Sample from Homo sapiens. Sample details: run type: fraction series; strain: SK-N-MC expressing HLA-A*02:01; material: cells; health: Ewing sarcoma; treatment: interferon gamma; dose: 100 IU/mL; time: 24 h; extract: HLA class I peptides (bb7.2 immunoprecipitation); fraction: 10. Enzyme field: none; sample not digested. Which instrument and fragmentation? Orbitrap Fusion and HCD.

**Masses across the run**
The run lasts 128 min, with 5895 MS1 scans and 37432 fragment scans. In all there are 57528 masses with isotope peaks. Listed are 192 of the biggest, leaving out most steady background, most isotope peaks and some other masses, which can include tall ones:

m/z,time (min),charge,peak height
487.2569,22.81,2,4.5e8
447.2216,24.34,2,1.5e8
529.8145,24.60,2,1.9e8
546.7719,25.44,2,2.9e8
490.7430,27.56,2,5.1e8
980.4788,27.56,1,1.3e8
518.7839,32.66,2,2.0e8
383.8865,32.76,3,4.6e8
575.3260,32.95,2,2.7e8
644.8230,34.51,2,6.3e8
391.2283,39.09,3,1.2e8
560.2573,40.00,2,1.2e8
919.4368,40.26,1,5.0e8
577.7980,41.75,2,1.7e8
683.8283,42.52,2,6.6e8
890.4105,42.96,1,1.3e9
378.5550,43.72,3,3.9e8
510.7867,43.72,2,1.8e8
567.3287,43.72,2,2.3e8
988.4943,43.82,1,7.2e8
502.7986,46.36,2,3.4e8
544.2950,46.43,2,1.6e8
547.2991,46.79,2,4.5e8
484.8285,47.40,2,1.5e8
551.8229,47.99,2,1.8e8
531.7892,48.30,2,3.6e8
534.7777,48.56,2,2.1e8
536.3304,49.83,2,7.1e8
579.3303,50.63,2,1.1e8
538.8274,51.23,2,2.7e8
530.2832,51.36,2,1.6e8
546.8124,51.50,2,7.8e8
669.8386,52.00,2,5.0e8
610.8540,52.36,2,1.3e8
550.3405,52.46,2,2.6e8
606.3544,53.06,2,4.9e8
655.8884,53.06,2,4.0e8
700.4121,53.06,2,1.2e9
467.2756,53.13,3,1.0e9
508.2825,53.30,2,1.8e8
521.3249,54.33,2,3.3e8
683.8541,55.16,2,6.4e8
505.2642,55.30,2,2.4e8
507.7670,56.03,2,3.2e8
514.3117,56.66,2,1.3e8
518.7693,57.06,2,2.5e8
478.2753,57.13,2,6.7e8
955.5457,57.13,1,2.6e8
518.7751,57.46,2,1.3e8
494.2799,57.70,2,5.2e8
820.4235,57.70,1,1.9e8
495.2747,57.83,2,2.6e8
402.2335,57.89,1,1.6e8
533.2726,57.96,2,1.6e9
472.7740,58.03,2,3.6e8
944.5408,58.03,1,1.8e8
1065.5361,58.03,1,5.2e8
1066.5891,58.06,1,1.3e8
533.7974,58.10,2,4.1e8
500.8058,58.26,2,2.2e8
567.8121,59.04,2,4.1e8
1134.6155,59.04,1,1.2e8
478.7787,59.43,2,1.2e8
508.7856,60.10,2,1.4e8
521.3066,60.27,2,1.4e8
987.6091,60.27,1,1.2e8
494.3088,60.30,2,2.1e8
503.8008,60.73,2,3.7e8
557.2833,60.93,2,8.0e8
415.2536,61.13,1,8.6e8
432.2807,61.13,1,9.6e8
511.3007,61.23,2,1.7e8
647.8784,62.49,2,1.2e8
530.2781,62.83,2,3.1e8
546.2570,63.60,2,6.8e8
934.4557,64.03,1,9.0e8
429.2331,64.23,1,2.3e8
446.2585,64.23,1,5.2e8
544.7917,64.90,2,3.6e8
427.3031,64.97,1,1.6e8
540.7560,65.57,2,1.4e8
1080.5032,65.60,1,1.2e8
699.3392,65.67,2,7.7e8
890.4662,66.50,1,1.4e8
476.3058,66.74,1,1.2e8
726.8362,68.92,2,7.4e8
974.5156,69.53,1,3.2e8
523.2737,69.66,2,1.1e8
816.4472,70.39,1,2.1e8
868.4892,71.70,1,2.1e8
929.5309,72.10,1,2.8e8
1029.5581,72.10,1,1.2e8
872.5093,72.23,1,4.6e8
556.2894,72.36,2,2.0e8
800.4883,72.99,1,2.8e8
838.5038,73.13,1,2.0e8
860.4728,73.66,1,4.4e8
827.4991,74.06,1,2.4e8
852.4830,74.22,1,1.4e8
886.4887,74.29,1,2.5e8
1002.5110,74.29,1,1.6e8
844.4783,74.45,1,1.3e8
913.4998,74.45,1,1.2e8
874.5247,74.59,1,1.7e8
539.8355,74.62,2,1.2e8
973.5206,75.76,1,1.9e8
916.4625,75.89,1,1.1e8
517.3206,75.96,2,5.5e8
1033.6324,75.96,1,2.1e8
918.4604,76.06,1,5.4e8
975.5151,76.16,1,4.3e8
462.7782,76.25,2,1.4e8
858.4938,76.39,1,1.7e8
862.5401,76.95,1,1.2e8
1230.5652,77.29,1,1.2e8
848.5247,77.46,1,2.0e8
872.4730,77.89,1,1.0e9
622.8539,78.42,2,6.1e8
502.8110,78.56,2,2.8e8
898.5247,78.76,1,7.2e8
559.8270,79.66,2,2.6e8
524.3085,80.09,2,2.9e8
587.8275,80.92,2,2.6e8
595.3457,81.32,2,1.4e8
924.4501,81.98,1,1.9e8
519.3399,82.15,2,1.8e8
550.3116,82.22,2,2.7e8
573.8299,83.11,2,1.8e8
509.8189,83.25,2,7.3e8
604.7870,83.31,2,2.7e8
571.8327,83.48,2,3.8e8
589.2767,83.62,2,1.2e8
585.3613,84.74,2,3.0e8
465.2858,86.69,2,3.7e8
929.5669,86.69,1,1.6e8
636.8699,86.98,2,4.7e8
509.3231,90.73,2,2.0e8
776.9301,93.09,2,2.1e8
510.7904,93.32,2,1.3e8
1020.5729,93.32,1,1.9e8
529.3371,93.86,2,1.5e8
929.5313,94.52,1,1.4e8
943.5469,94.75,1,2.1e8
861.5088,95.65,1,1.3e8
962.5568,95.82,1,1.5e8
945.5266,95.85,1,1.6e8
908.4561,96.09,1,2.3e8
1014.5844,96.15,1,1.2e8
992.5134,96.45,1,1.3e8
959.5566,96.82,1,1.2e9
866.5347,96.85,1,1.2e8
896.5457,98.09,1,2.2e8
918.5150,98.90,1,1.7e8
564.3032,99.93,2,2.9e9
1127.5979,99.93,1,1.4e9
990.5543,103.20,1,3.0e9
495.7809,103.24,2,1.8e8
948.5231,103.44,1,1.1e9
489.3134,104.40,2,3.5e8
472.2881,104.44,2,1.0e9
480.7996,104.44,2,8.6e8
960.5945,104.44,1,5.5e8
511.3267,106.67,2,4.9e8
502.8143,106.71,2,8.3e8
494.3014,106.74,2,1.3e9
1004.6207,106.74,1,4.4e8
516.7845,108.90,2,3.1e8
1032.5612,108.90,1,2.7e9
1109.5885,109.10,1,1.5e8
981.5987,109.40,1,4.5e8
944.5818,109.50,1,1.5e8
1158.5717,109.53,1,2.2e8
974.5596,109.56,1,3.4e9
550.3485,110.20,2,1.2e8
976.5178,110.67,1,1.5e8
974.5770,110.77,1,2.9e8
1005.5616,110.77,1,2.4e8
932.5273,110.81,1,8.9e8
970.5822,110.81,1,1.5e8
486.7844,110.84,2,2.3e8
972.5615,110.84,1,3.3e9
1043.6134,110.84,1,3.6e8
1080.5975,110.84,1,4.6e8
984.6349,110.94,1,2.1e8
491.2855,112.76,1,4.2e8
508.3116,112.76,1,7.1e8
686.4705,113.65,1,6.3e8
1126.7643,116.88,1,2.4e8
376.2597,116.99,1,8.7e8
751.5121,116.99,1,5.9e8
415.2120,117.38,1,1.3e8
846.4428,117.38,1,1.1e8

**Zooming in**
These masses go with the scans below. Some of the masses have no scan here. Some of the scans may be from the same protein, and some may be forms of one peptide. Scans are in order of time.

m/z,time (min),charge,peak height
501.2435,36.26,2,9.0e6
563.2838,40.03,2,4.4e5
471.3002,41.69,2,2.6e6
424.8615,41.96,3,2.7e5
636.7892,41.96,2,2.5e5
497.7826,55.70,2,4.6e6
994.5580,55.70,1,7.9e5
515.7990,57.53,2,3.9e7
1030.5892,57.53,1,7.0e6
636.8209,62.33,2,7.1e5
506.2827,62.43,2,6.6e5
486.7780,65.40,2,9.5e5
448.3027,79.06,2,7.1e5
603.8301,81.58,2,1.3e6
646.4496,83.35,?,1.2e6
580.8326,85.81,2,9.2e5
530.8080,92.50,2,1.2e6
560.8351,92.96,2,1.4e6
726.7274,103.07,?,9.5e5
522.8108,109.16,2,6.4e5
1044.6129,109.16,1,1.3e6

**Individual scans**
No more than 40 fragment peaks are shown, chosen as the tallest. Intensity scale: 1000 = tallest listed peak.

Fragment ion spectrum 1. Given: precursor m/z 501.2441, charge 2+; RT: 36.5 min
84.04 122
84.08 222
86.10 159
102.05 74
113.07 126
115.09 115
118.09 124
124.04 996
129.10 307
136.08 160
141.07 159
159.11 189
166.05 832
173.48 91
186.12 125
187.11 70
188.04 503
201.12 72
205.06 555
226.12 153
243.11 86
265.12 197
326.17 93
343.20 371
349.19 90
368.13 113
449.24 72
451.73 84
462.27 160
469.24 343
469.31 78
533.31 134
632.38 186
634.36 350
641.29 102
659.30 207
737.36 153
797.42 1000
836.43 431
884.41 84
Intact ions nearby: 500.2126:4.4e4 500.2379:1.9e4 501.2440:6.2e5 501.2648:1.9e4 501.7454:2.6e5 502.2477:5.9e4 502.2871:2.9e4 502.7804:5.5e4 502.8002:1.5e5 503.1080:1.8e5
Ions assigned: no assignments
Candidate: unidentified

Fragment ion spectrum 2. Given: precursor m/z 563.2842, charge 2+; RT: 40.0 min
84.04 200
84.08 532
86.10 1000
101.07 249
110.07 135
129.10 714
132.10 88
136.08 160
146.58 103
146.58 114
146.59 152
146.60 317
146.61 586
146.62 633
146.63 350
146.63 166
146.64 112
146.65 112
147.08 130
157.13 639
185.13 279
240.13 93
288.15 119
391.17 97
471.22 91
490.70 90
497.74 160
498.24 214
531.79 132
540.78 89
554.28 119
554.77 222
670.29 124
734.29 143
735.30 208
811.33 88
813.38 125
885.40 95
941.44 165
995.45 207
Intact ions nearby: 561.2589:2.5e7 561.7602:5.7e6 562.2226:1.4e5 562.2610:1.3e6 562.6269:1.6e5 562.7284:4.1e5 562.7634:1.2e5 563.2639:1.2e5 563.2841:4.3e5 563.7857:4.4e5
Ions assigned:
132.10  y_1
813.38  y_6
941.44  y_7
471.22  y_7^2
185.13  b_2
497.74  b_8^2
157.13  a_2
554.28  parent-H2O^2
554.77  parent-NH3^2
84.04  E-H2O immonium
84.08  K-NH3 immonium
86.10  L/I immonium
101.07  Q immonium
136.08  Y immonium
Candidate: ALQKYM[Oxidation]ENL, fairly high, 90%
Protein: Peptide chain release factor 1, mitochondrial (MTRF1, O75570)

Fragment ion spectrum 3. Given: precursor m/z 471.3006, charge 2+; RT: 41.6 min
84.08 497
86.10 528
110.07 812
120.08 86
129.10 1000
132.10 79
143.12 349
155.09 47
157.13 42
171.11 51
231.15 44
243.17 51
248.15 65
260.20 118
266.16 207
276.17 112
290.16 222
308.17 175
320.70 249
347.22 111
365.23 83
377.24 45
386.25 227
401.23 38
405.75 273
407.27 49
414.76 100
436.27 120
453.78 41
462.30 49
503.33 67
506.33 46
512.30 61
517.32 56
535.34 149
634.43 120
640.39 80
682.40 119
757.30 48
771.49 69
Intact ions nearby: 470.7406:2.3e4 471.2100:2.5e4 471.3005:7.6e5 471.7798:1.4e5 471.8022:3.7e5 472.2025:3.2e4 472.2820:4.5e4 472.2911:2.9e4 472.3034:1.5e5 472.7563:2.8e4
Ions assigned:
132.10  y_1
260.20  y_2
407.27  y_3
506.33  y_4
634.43  y_5
771.49  y_6
386.25  y_6^2
171.11  b_2
308.17  b_3
436.27  b_4
535.34  b_5
682.40  b_6
405.75  b_7^2
243.17  y_2-NH3
290.16  b_3-H2O
517.32  b_5-H2O
143.12  a_2
462.30  parent-H2O^2
266.16  int HK
276.17  int FK
365.23  int HKV
503.33  int KVFK
512.30  int HKVF
84.08  K-NH3 immonium
86.10  L/I immonium
110.07  H immonium
120.08  F immonium
Candidate: GLHKVFKL, high, 99%
Protein: DNA topoisomerase 2-alpha (TOP2A, P11388) (or a close relative)

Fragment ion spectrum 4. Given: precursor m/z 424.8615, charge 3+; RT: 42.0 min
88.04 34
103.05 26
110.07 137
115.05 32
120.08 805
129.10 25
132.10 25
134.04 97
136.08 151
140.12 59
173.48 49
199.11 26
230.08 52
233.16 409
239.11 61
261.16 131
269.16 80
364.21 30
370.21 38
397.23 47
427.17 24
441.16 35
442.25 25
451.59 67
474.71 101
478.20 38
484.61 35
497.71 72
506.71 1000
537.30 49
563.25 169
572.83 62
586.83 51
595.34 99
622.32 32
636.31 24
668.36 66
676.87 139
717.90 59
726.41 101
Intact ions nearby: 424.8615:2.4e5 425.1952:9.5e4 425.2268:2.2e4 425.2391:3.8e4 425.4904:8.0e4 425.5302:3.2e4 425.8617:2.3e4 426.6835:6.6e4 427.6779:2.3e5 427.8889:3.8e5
Ions assigned:
132.10  y_1
269.16  y_2
370.21  y_3
636.31  y_5
478.20  y_8^2
506.71  y_9^2
563.25  y_10^2
261.16  b_2
474.71  y_9-CH4SO^2
497.71  y_9-H2O^2
233.16  a_2
115.05  int GG
230.08  int GGD
239.11  int HT
88.04  D immonium
110.07  H immonium
120.08  F immonium
Candidate: FLGGDM[Oxidation]EHTHL, high, 99%
Protein: Protein Red (IK, Q13123)

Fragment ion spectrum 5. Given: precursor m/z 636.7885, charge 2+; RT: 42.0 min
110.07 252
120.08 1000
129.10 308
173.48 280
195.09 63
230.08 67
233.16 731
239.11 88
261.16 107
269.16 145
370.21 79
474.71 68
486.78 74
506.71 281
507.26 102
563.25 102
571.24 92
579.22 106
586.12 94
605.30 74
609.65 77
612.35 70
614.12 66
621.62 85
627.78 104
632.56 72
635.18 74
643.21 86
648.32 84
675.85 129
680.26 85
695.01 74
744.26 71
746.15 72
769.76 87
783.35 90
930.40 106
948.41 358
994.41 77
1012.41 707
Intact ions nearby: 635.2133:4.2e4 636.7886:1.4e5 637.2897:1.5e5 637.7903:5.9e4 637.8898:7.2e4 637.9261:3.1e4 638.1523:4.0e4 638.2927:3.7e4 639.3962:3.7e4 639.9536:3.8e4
Same neutral mass as scan 4, in a different charge state and at about the same time. Shared peaks include that scan's b_2, y_2, y_3, y_9^2 and y_10^2.
Ions assigned:
269.16  y_2
370.21  y_3
507.26  y_4
783.35  y_6
1012.41  y_9
506.71  y_9^2
563.25  y_10^2
261.16  b_2
571.24  b_10^2
948.41  y_9-CH4SO
994.41  y_9-H2O
474.71  y_9-CH4SO^2
233.16  a_2
627.78  parent-H2O^2
230.08  int GGD
239.11  int HT
110.07  H immonium
120.08  F immonium
Candidate: FLGGDM[Oxidation]EHTHL, high, 99%
Protein: Protein Red (IK, Q13123)

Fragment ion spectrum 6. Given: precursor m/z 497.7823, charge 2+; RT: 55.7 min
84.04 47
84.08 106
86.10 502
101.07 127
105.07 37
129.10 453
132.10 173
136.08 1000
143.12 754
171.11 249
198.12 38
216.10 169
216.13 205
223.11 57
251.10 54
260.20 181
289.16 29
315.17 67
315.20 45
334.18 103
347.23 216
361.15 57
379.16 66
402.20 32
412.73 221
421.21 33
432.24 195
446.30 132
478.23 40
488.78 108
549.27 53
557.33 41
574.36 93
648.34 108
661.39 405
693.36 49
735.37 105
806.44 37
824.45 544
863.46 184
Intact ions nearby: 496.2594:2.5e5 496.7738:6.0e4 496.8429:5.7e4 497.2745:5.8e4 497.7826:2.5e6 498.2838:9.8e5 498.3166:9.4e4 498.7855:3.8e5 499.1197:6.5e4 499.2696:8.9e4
Ions assigned:
132.10  y_1
260.20  y_2
347.23  y_3
446.30  y_4
574.36  y_5
661.39  y_6
824.45  y_7
412.73  y_7^2
171.11  b_2
334.18  b_3
421.21  b_4
549.27  b_5
648.34  b_6
735.37  b_7
863.46  b_8
432.24  b_8^2
557.33  y_5-NH3
806.44  y_7-H2O
143.12  a_2
488.78  parent-H2O^2
198.12  int SK-H2O
216.10  int SQ
216.13  int SK
223.11  int YS-CO
251.10  int YS
315.17  int SQV
315.20  int VSK
361.15  int YSQ-H2O
379.16  int YSQ
402.20  int SQVS
478.23  int YSQV
84.04  Q-NH3 immonium
84.08  K-NH3 immonium
86.10  L/I immonium
101.07  Q immonium
136.08  Y immonium
Candidate: GLYSQVSKL, high, 99%
Protein: Leucine-rich repeat transmembrane protein FLRT2 (FLRT2, O43155)

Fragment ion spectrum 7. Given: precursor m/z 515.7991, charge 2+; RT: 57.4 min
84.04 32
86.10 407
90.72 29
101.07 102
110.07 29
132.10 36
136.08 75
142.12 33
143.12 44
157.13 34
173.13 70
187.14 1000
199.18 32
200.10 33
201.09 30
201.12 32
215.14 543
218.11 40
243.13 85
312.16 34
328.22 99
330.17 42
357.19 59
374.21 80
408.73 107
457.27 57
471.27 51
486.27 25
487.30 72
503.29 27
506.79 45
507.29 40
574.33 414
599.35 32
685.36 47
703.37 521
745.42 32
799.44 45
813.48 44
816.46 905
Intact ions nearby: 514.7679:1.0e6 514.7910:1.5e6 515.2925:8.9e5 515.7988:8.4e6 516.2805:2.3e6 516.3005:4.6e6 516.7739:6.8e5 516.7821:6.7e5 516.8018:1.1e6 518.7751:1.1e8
Ions assigned:
218.11  y_2
374.21  y_3
487.30  y_4
574.33  y_5
703.37  y_6
816.46  y_7
408.73  y_7^2
215.14  b_2
328.22  b_3
457.27  b_4
813.48  b_7
471.27  b_8^2
200.10  y_2-H2O
201.09  y_2-NH3
357.19  y_3-NH3
685.36  y_6-H2O
799.44  y_7-NH3
187.14  a_2
506.79  parent-H2O^2
507.29  parent-NH3^2
173.13  int SI-CO
201.12  int SI
243.13  int LE
312.16  int LES-H2O
330.17  int LES
486.27  int ESIR
84.04  E-H2O immonium
86.10  L/I immonium
101.07  Q immonium
Candidate: TLLESIRQA, high, 99%
Protein: WASH complex subunit 1 (WASHC1, A8K0Z3) (or a close relative)

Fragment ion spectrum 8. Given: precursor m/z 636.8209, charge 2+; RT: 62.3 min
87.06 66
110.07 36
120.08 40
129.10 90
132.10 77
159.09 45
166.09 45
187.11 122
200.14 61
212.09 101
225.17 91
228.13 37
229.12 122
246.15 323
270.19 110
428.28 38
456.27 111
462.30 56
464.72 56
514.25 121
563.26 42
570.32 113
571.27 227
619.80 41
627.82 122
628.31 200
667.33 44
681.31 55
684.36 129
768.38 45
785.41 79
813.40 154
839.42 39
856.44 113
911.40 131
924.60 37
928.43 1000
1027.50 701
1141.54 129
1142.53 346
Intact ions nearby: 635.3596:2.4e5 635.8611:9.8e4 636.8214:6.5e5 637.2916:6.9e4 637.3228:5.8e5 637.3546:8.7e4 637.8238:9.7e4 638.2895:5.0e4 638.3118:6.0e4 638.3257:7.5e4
Ions assigned:
132.10  y_1
246.15  y_2
270.19  b_2
456.27  b_3
570.32  b_4
684.36  b_5
813.40  b_6
928.43  b_7
464.72  b_7^2
1027.50  b_8
514.25  b_8^2
1141.54  b_9
571.27  b_9^2
228.13  y_2-H2O
229.12  y_2-NH3
667.33  b_5-NH3
911.40  b_7-NH3
428.28  a_3
785.41  a_6
627.82  parent-H2O^2
628.31  parent-NH3^2
87.06  N immonium
159.09  W immonium
Candidate: RIWNNEDVNL, high, 99%
Protein: Nucleolar protein 11 (NOL11, Q9H8H0)

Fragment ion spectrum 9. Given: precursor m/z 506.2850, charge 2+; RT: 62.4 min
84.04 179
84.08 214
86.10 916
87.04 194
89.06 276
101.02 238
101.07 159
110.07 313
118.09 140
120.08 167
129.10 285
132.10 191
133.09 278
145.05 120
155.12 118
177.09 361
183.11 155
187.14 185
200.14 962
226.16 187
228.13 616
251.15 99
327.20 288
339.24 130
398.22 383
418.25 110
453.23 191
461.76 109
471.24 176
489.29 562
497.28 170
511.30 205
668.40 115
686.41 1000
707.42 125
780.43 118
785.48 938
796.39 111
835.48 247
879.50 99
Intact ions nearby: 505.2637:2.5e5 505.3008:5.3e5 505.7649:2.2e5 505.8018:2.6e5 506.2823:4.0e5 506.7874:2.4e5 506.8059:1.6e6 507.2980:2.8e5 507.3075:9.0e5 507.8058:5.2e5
Ions assigned:
177.09  y_2
398.22  b_3
511.30  b_4
707.42  b_6
835.48  b_7
418.25  b_7^2
461.76  b_8^2
497.28  parent-H2O^2
84.04  Q-NH3 immonium
86.10  L/I immonium
101.07  Q immonium
110.07  H immonium
120.08  F immonium
Candidate: FLHIPVQSA, high, 98%
Protein: Threonylcarbamoyladenosine tRNA methylthiotransferase (CDKAL1, Q5VV42)

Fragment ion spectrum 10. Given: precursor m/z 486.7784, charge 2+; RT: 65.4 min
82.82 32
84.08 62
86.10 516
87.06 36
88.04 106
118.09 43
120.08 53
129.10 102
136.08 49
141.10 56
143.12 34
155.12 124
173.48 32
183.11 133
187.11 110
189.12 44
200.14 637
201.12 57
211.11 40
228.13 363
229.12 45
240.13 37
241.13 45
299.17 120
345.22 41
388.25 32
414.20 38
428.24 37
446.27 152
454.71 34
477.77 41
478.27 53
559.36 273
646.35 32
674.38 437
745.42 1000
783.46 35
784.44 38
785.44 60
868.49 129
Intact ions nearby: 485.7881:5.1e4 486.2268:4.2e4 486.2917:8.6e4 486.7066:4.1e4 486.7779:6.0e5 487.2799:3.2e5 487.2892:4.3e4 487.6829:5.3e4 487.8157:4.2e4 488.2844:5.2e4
Ions assigned:
118.09  y_1
189.12  y_2
345.22  y_3
446.27  y_4
559.36  y_5
674.38  y_6
745.42  y_7
228.13  b_2
299.17  b_3
414.20  b_4
428.24  b_8^2
211.11  b_2-NH3
87.06  a_1
200.14  a_2
477.77  parent-H2O^2
478.27  parent-NH3^2
201.12  int DL-CO
229.12  int DL
86.10  L/I immonium
88.04  D immonium
Candidate: NLADLTRAV, high, 99%
Protein: Transcription elongation factor SPT6 (SUPT6H, Q7KZ85)

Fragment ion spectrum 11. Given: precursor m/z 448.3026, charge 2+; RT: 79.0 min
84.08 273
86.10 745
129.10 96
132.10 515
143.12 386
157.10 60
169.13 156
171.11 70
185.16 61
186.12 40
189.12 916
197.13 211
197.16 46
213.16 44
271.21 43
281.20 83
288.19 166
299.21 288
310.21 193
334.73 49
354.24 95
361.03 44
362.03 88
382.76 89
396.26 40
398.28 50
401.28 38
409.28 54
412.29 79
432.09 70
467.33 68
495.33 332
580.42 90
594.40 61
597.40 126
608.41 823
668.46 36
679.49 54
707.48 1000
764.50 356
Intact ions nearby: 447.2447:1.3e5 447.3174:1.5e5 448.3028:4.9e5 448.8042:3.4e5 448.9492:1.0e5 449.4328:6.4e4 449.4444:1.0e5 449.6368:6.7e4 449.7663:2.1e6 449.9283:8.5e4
Ions assigned:
132.10  y_1
189.12  y_2
288.19  y_3
401.28  y_4
597.40  y_6
186.12  b_2
299.21  b_3
396.26  b_4
495.33  b_5
608.41  b_6
707.48  b_7
354.24  b_7^2
764.50  b_8
382.76  b_8^2
171.11  y_2-H2O
281.20  b_3-H2O
271.21  a_3
467.33  a_5
580.42  a_6
679.49  a_7
129.10  int VG-CO
157.10  int VG
169.13  int PV-CO
185.16  int VL-CO
197.13  int PV
213.16  int VL
310.21  int IPV
409.28  int PVLV
84.08  K-NH3 immonium
86.10  L/I immonium
Candidate: KGIPVLVGL, high, 99%
Protein: Catenin delta-1 (CTNND1, O60716)

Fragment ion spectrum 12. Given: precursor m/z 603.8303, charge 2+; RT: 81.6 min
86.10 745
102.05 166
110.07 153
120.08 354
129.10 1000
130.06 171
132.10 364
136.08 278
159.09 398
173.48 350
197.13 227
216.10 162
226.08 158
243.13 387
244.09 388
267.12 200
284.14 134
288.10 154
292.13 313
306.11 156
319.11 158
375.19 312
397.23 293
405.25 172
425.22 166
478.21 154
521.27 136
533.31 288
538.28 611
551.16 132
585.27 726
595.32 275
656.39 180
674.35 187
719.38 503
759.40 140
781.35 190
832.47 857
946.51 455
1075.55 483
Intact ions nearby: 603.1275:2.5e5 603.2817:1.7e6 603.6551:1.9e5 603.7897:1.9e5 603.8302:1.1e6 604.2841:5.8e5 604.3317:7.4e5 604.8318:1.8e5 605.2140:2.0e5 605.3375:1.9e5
Ions assigned:
132.10  y_1
375.19  y_3
674.35  y_5
405.25  b_3
533.31  b_4
719.38  b_5
832.47  b_6
946.51  b_7
1075.55  b_8
538.28  b_8^2
243.13  y_2-H2O
595.32  parent-NH3^2
216.10  int NE-CO
226.08  int NE-H2O
244.09  int NE
292.13  int YQ
478.21  int YQW
86.10  L/I immonium
102.05  E immonium
136.08  Y immonium
159.09  W immonium
Candidate: KIYQWINEL, high, 99%
Protein: CCR4-NOT transcription complex subunit 9 (CNOT9, Q92600)

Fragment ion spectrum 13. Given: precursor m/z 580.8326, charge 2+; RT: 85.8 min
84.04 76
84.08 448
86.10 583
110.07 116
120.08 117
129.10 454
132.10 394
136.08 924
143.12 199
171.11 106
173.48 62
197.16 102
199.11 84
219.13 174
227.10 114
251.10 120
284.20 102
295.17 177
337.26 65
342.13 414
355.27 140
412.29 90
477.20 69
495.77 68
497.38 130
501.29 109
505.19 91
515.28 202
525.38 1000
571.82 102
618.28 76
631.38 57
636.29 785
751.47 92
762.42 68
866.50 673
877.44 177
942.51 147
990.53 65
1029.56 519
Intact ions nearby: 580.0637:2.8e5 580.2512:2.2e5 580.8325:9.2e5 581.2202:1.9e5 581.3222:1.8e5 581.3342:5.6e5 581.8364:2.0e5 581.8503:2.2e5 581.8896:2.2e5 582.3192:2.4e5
Ions assigned:
132.10  y_1
295.17  y_2
636.29  y_5
355.27  b_3
412.29  b_4
525.38  b_5
751.47  b_7
866.50  b_8
1029.56  b_9
515.28  b_9^2
618.28  y_5-H2O
337.26  b_3-H2O
497.38  a_5
571.82  parent-H2O^2
143.12  int LG-CO
171.11  int LG
199.11  int PE-CO
227.10  int PE
284.20  int LLG
342.13  int PED
505.19  int PEDY
84.04  E-H2O immonium
84.08  K-NH3 immonium
86.10  L/I immonium
136.08  Y immonium
Candidate: KLLGLPEDYL, high, 99%
Protein: DNA topoisomerase 2-alpha (TOP2A, P11388)

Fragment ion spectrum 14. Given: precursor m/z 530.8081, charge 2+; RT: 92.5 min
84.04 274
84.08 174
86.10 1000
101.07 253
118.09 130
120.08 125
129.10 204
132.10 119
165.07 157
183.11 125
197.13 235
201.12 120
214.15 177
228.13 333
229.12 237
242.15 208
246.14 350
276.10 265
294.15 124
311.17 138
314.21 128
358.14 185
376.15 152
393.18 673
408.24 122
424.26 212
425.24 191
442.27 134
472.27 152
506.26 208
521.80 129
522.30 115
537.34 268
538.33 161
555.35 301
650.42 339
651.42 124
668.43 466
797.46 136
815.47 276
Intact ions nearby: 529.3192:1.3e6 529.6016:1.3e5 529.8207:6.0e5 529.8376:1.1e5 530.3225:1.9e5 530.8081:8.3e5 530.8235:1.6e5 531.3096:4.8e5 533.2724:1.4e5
Ions assigned:
118.09  y_1
246.14  y_2
393.18  y_3
506.26  y_4
242.15  b_2
442.27  b_4
555.35  b_5
668.43  b_6
815.47  b_7
228.13  y_2-H2O
229.12  y_2-NH3
376.15  y_3-NH3
311.17  b_3-H2O
424.26  b_4-H2O
425.24  b_4-NH3
537.34  b_5-H2O
538.33  b_5-NH3
650.42  b_6-H2O
797.46  b_7-H2O
101.07  a_1
214.15  a_2
521.80  parent-H2O^2
522.30  parent-NH3^2
183.11  int LS-H2O
201.12  int LS
276.10  int M[Oxidation]Q
314.21  int LSL
84.04  Q-NH3 immonium
86.10  L/I immonium
Candidate: QLSLLIM[Oxidation]QV, high, 99%
Protein: Centromere protein K (CENPK, Q9BS16)

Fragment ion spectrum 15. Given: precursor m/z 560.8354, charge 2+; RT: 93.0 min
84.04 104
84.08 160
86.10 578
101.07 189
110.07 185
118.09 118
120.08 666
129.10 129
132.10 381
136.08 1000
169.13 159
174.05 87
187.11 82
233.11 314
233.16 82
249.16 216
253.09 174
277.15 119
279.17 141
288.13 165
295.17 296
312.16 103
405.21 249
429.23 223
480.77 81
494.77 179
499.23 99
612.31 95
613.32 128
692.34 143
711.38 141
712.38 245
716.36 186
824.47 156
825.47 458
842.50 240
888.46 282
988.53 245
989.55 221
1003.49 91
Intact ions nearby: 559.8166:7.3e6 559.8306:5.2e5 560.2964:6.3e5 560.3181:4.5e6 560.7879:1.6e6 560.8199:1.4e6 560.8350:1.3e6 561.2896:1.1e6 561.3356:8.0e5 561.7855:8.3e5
Ions assigned:
132.10  y_1
279.17  y_2
842.50  b_8
989.55  b_9
825.47  b_8-NH3
84.04  E-H2O immonium
84.08  K-NH3 immonium
86.10  L/I immonium
120.08  F immonium
Candidate: KLLSTLGEFL, low, 60%
Protein: Centromere protein K (CENPK, Q9BS16), if the peptide is right

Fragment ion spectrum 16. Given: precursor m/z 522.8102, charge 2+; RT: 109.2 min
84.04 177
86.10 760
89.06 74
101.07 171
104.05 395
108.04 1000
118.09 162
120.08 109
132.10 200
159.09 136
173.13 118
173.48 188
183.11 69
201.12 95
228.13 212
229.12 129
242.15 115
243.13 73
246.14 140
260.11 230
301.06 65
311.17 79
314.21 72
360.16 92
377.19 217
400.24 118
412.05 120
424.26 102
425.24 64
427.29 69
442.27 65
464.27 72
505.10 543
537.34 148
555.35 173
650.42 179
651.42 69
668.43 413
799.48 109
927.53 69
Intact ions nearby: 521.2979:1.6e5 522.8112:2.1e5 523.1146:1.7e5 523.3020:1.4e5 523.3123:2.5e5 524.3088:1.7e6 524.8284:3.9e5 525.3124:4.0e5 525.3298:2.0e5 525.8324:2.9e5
Compared with scan 14, this peptide measures about 16.00 Da lighter. The peaks in common include that scan's b_2, b_4, b_5, b_6, y_1 and y_2. Moved by the same mass: scan 14's b_7 to 799.48, y_3 to 377.19.
Ions assigned:
118.09  y_1
246.14  y_2
377.19  y_3
242.15  b_2
442.27  b_4
555.35  b_5
668.43  b_6
799.48  b_7
927.53  b_8
228.13  y_2-H2O
229.12  y_2-NH3
360.16  y_3-NH3
311.17  b_3-H2O
424.26  b_4-H2O
425.24  b_4-NH3
537.34  b_5-H2O
650.42  b_6-H2O
101.07  a_1
173.13  int LS-CO
183.11  int LS-H2O
201.12  int LS
260.11  int MQ
314.21  int LSL
427.29  int LSLL
84.04  Q-NH3 immonium
86.10  L/I immonium
104.05  M immonium
Candidate: QLSLLIMQV, high, 99%
Protein: Centromere protein K (CENPK, Q9BS16)

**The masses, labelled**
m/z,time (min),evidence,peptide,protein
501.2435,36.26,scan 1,not assigned,-
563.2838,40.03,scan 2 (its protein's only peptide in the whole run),ALQKYM[Oxidation]ENL,MTRF1 (rests on one peptide)
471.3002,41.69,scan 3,GLHKVFKL,TOP2A (or a close relative)
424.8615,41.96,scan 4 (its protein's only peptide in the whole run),FLGGDM[Oxidation]EHTHL,IK (rests on one peptide)
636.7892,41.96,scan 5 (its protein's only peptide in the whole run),FLGGDM[Oxidation]EHTHL,IK (rests on one peptide)
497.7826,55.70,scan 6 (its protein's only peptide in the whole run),GLYSQVSKL,FLRT2 (rests on one peptide)
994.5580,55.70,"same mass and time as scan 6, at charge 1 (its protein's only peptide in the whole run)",GLYSQVSKL,FLRT2 (rests on one peptide)
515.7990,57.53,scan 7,TLLESIRQA,WASHC1 (or a close relative)
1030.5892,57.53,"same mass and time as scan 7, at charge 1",TLLESIRQA,WASHC1 (or a close relative)
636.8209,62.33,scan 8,RIWNNEDVNL,NOL11
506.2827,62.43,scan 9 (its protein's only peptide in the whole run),FLHIPVQSA,CDKAL1 (rests on one peptide)
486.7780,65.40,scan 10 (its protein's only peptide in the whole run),NLADLTRAV,SUPT6H (rests on one peptide)
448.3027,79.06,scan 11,KGIPVLVGL,CTNND1
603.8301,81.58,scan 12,KIYQWINEL,CNOT9
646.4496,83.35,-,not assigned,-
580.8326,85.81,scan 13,KLLGLPEDYL,TOP2A
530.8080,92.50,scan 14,QLSLLIM[Oxidation]QV,CENPK
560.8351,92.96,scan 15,KLLSTLGEFL (uncertain),"CENPK, if the peptide is right"
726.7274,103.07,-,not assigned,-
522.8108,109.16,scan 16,QLSLLIMQV,CENPK
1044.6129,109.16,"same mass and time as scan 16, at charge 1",QLSLLIMQV,CENPK

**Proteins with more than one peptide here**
- Scans 3 and 13: 2 peptides of DNA topoisomerase 2-alpha (TOP2A, P11388). These scans cover residues 676-685 and 984-991 of its 1531 residues. 1 of the peptides could also come from a close relative.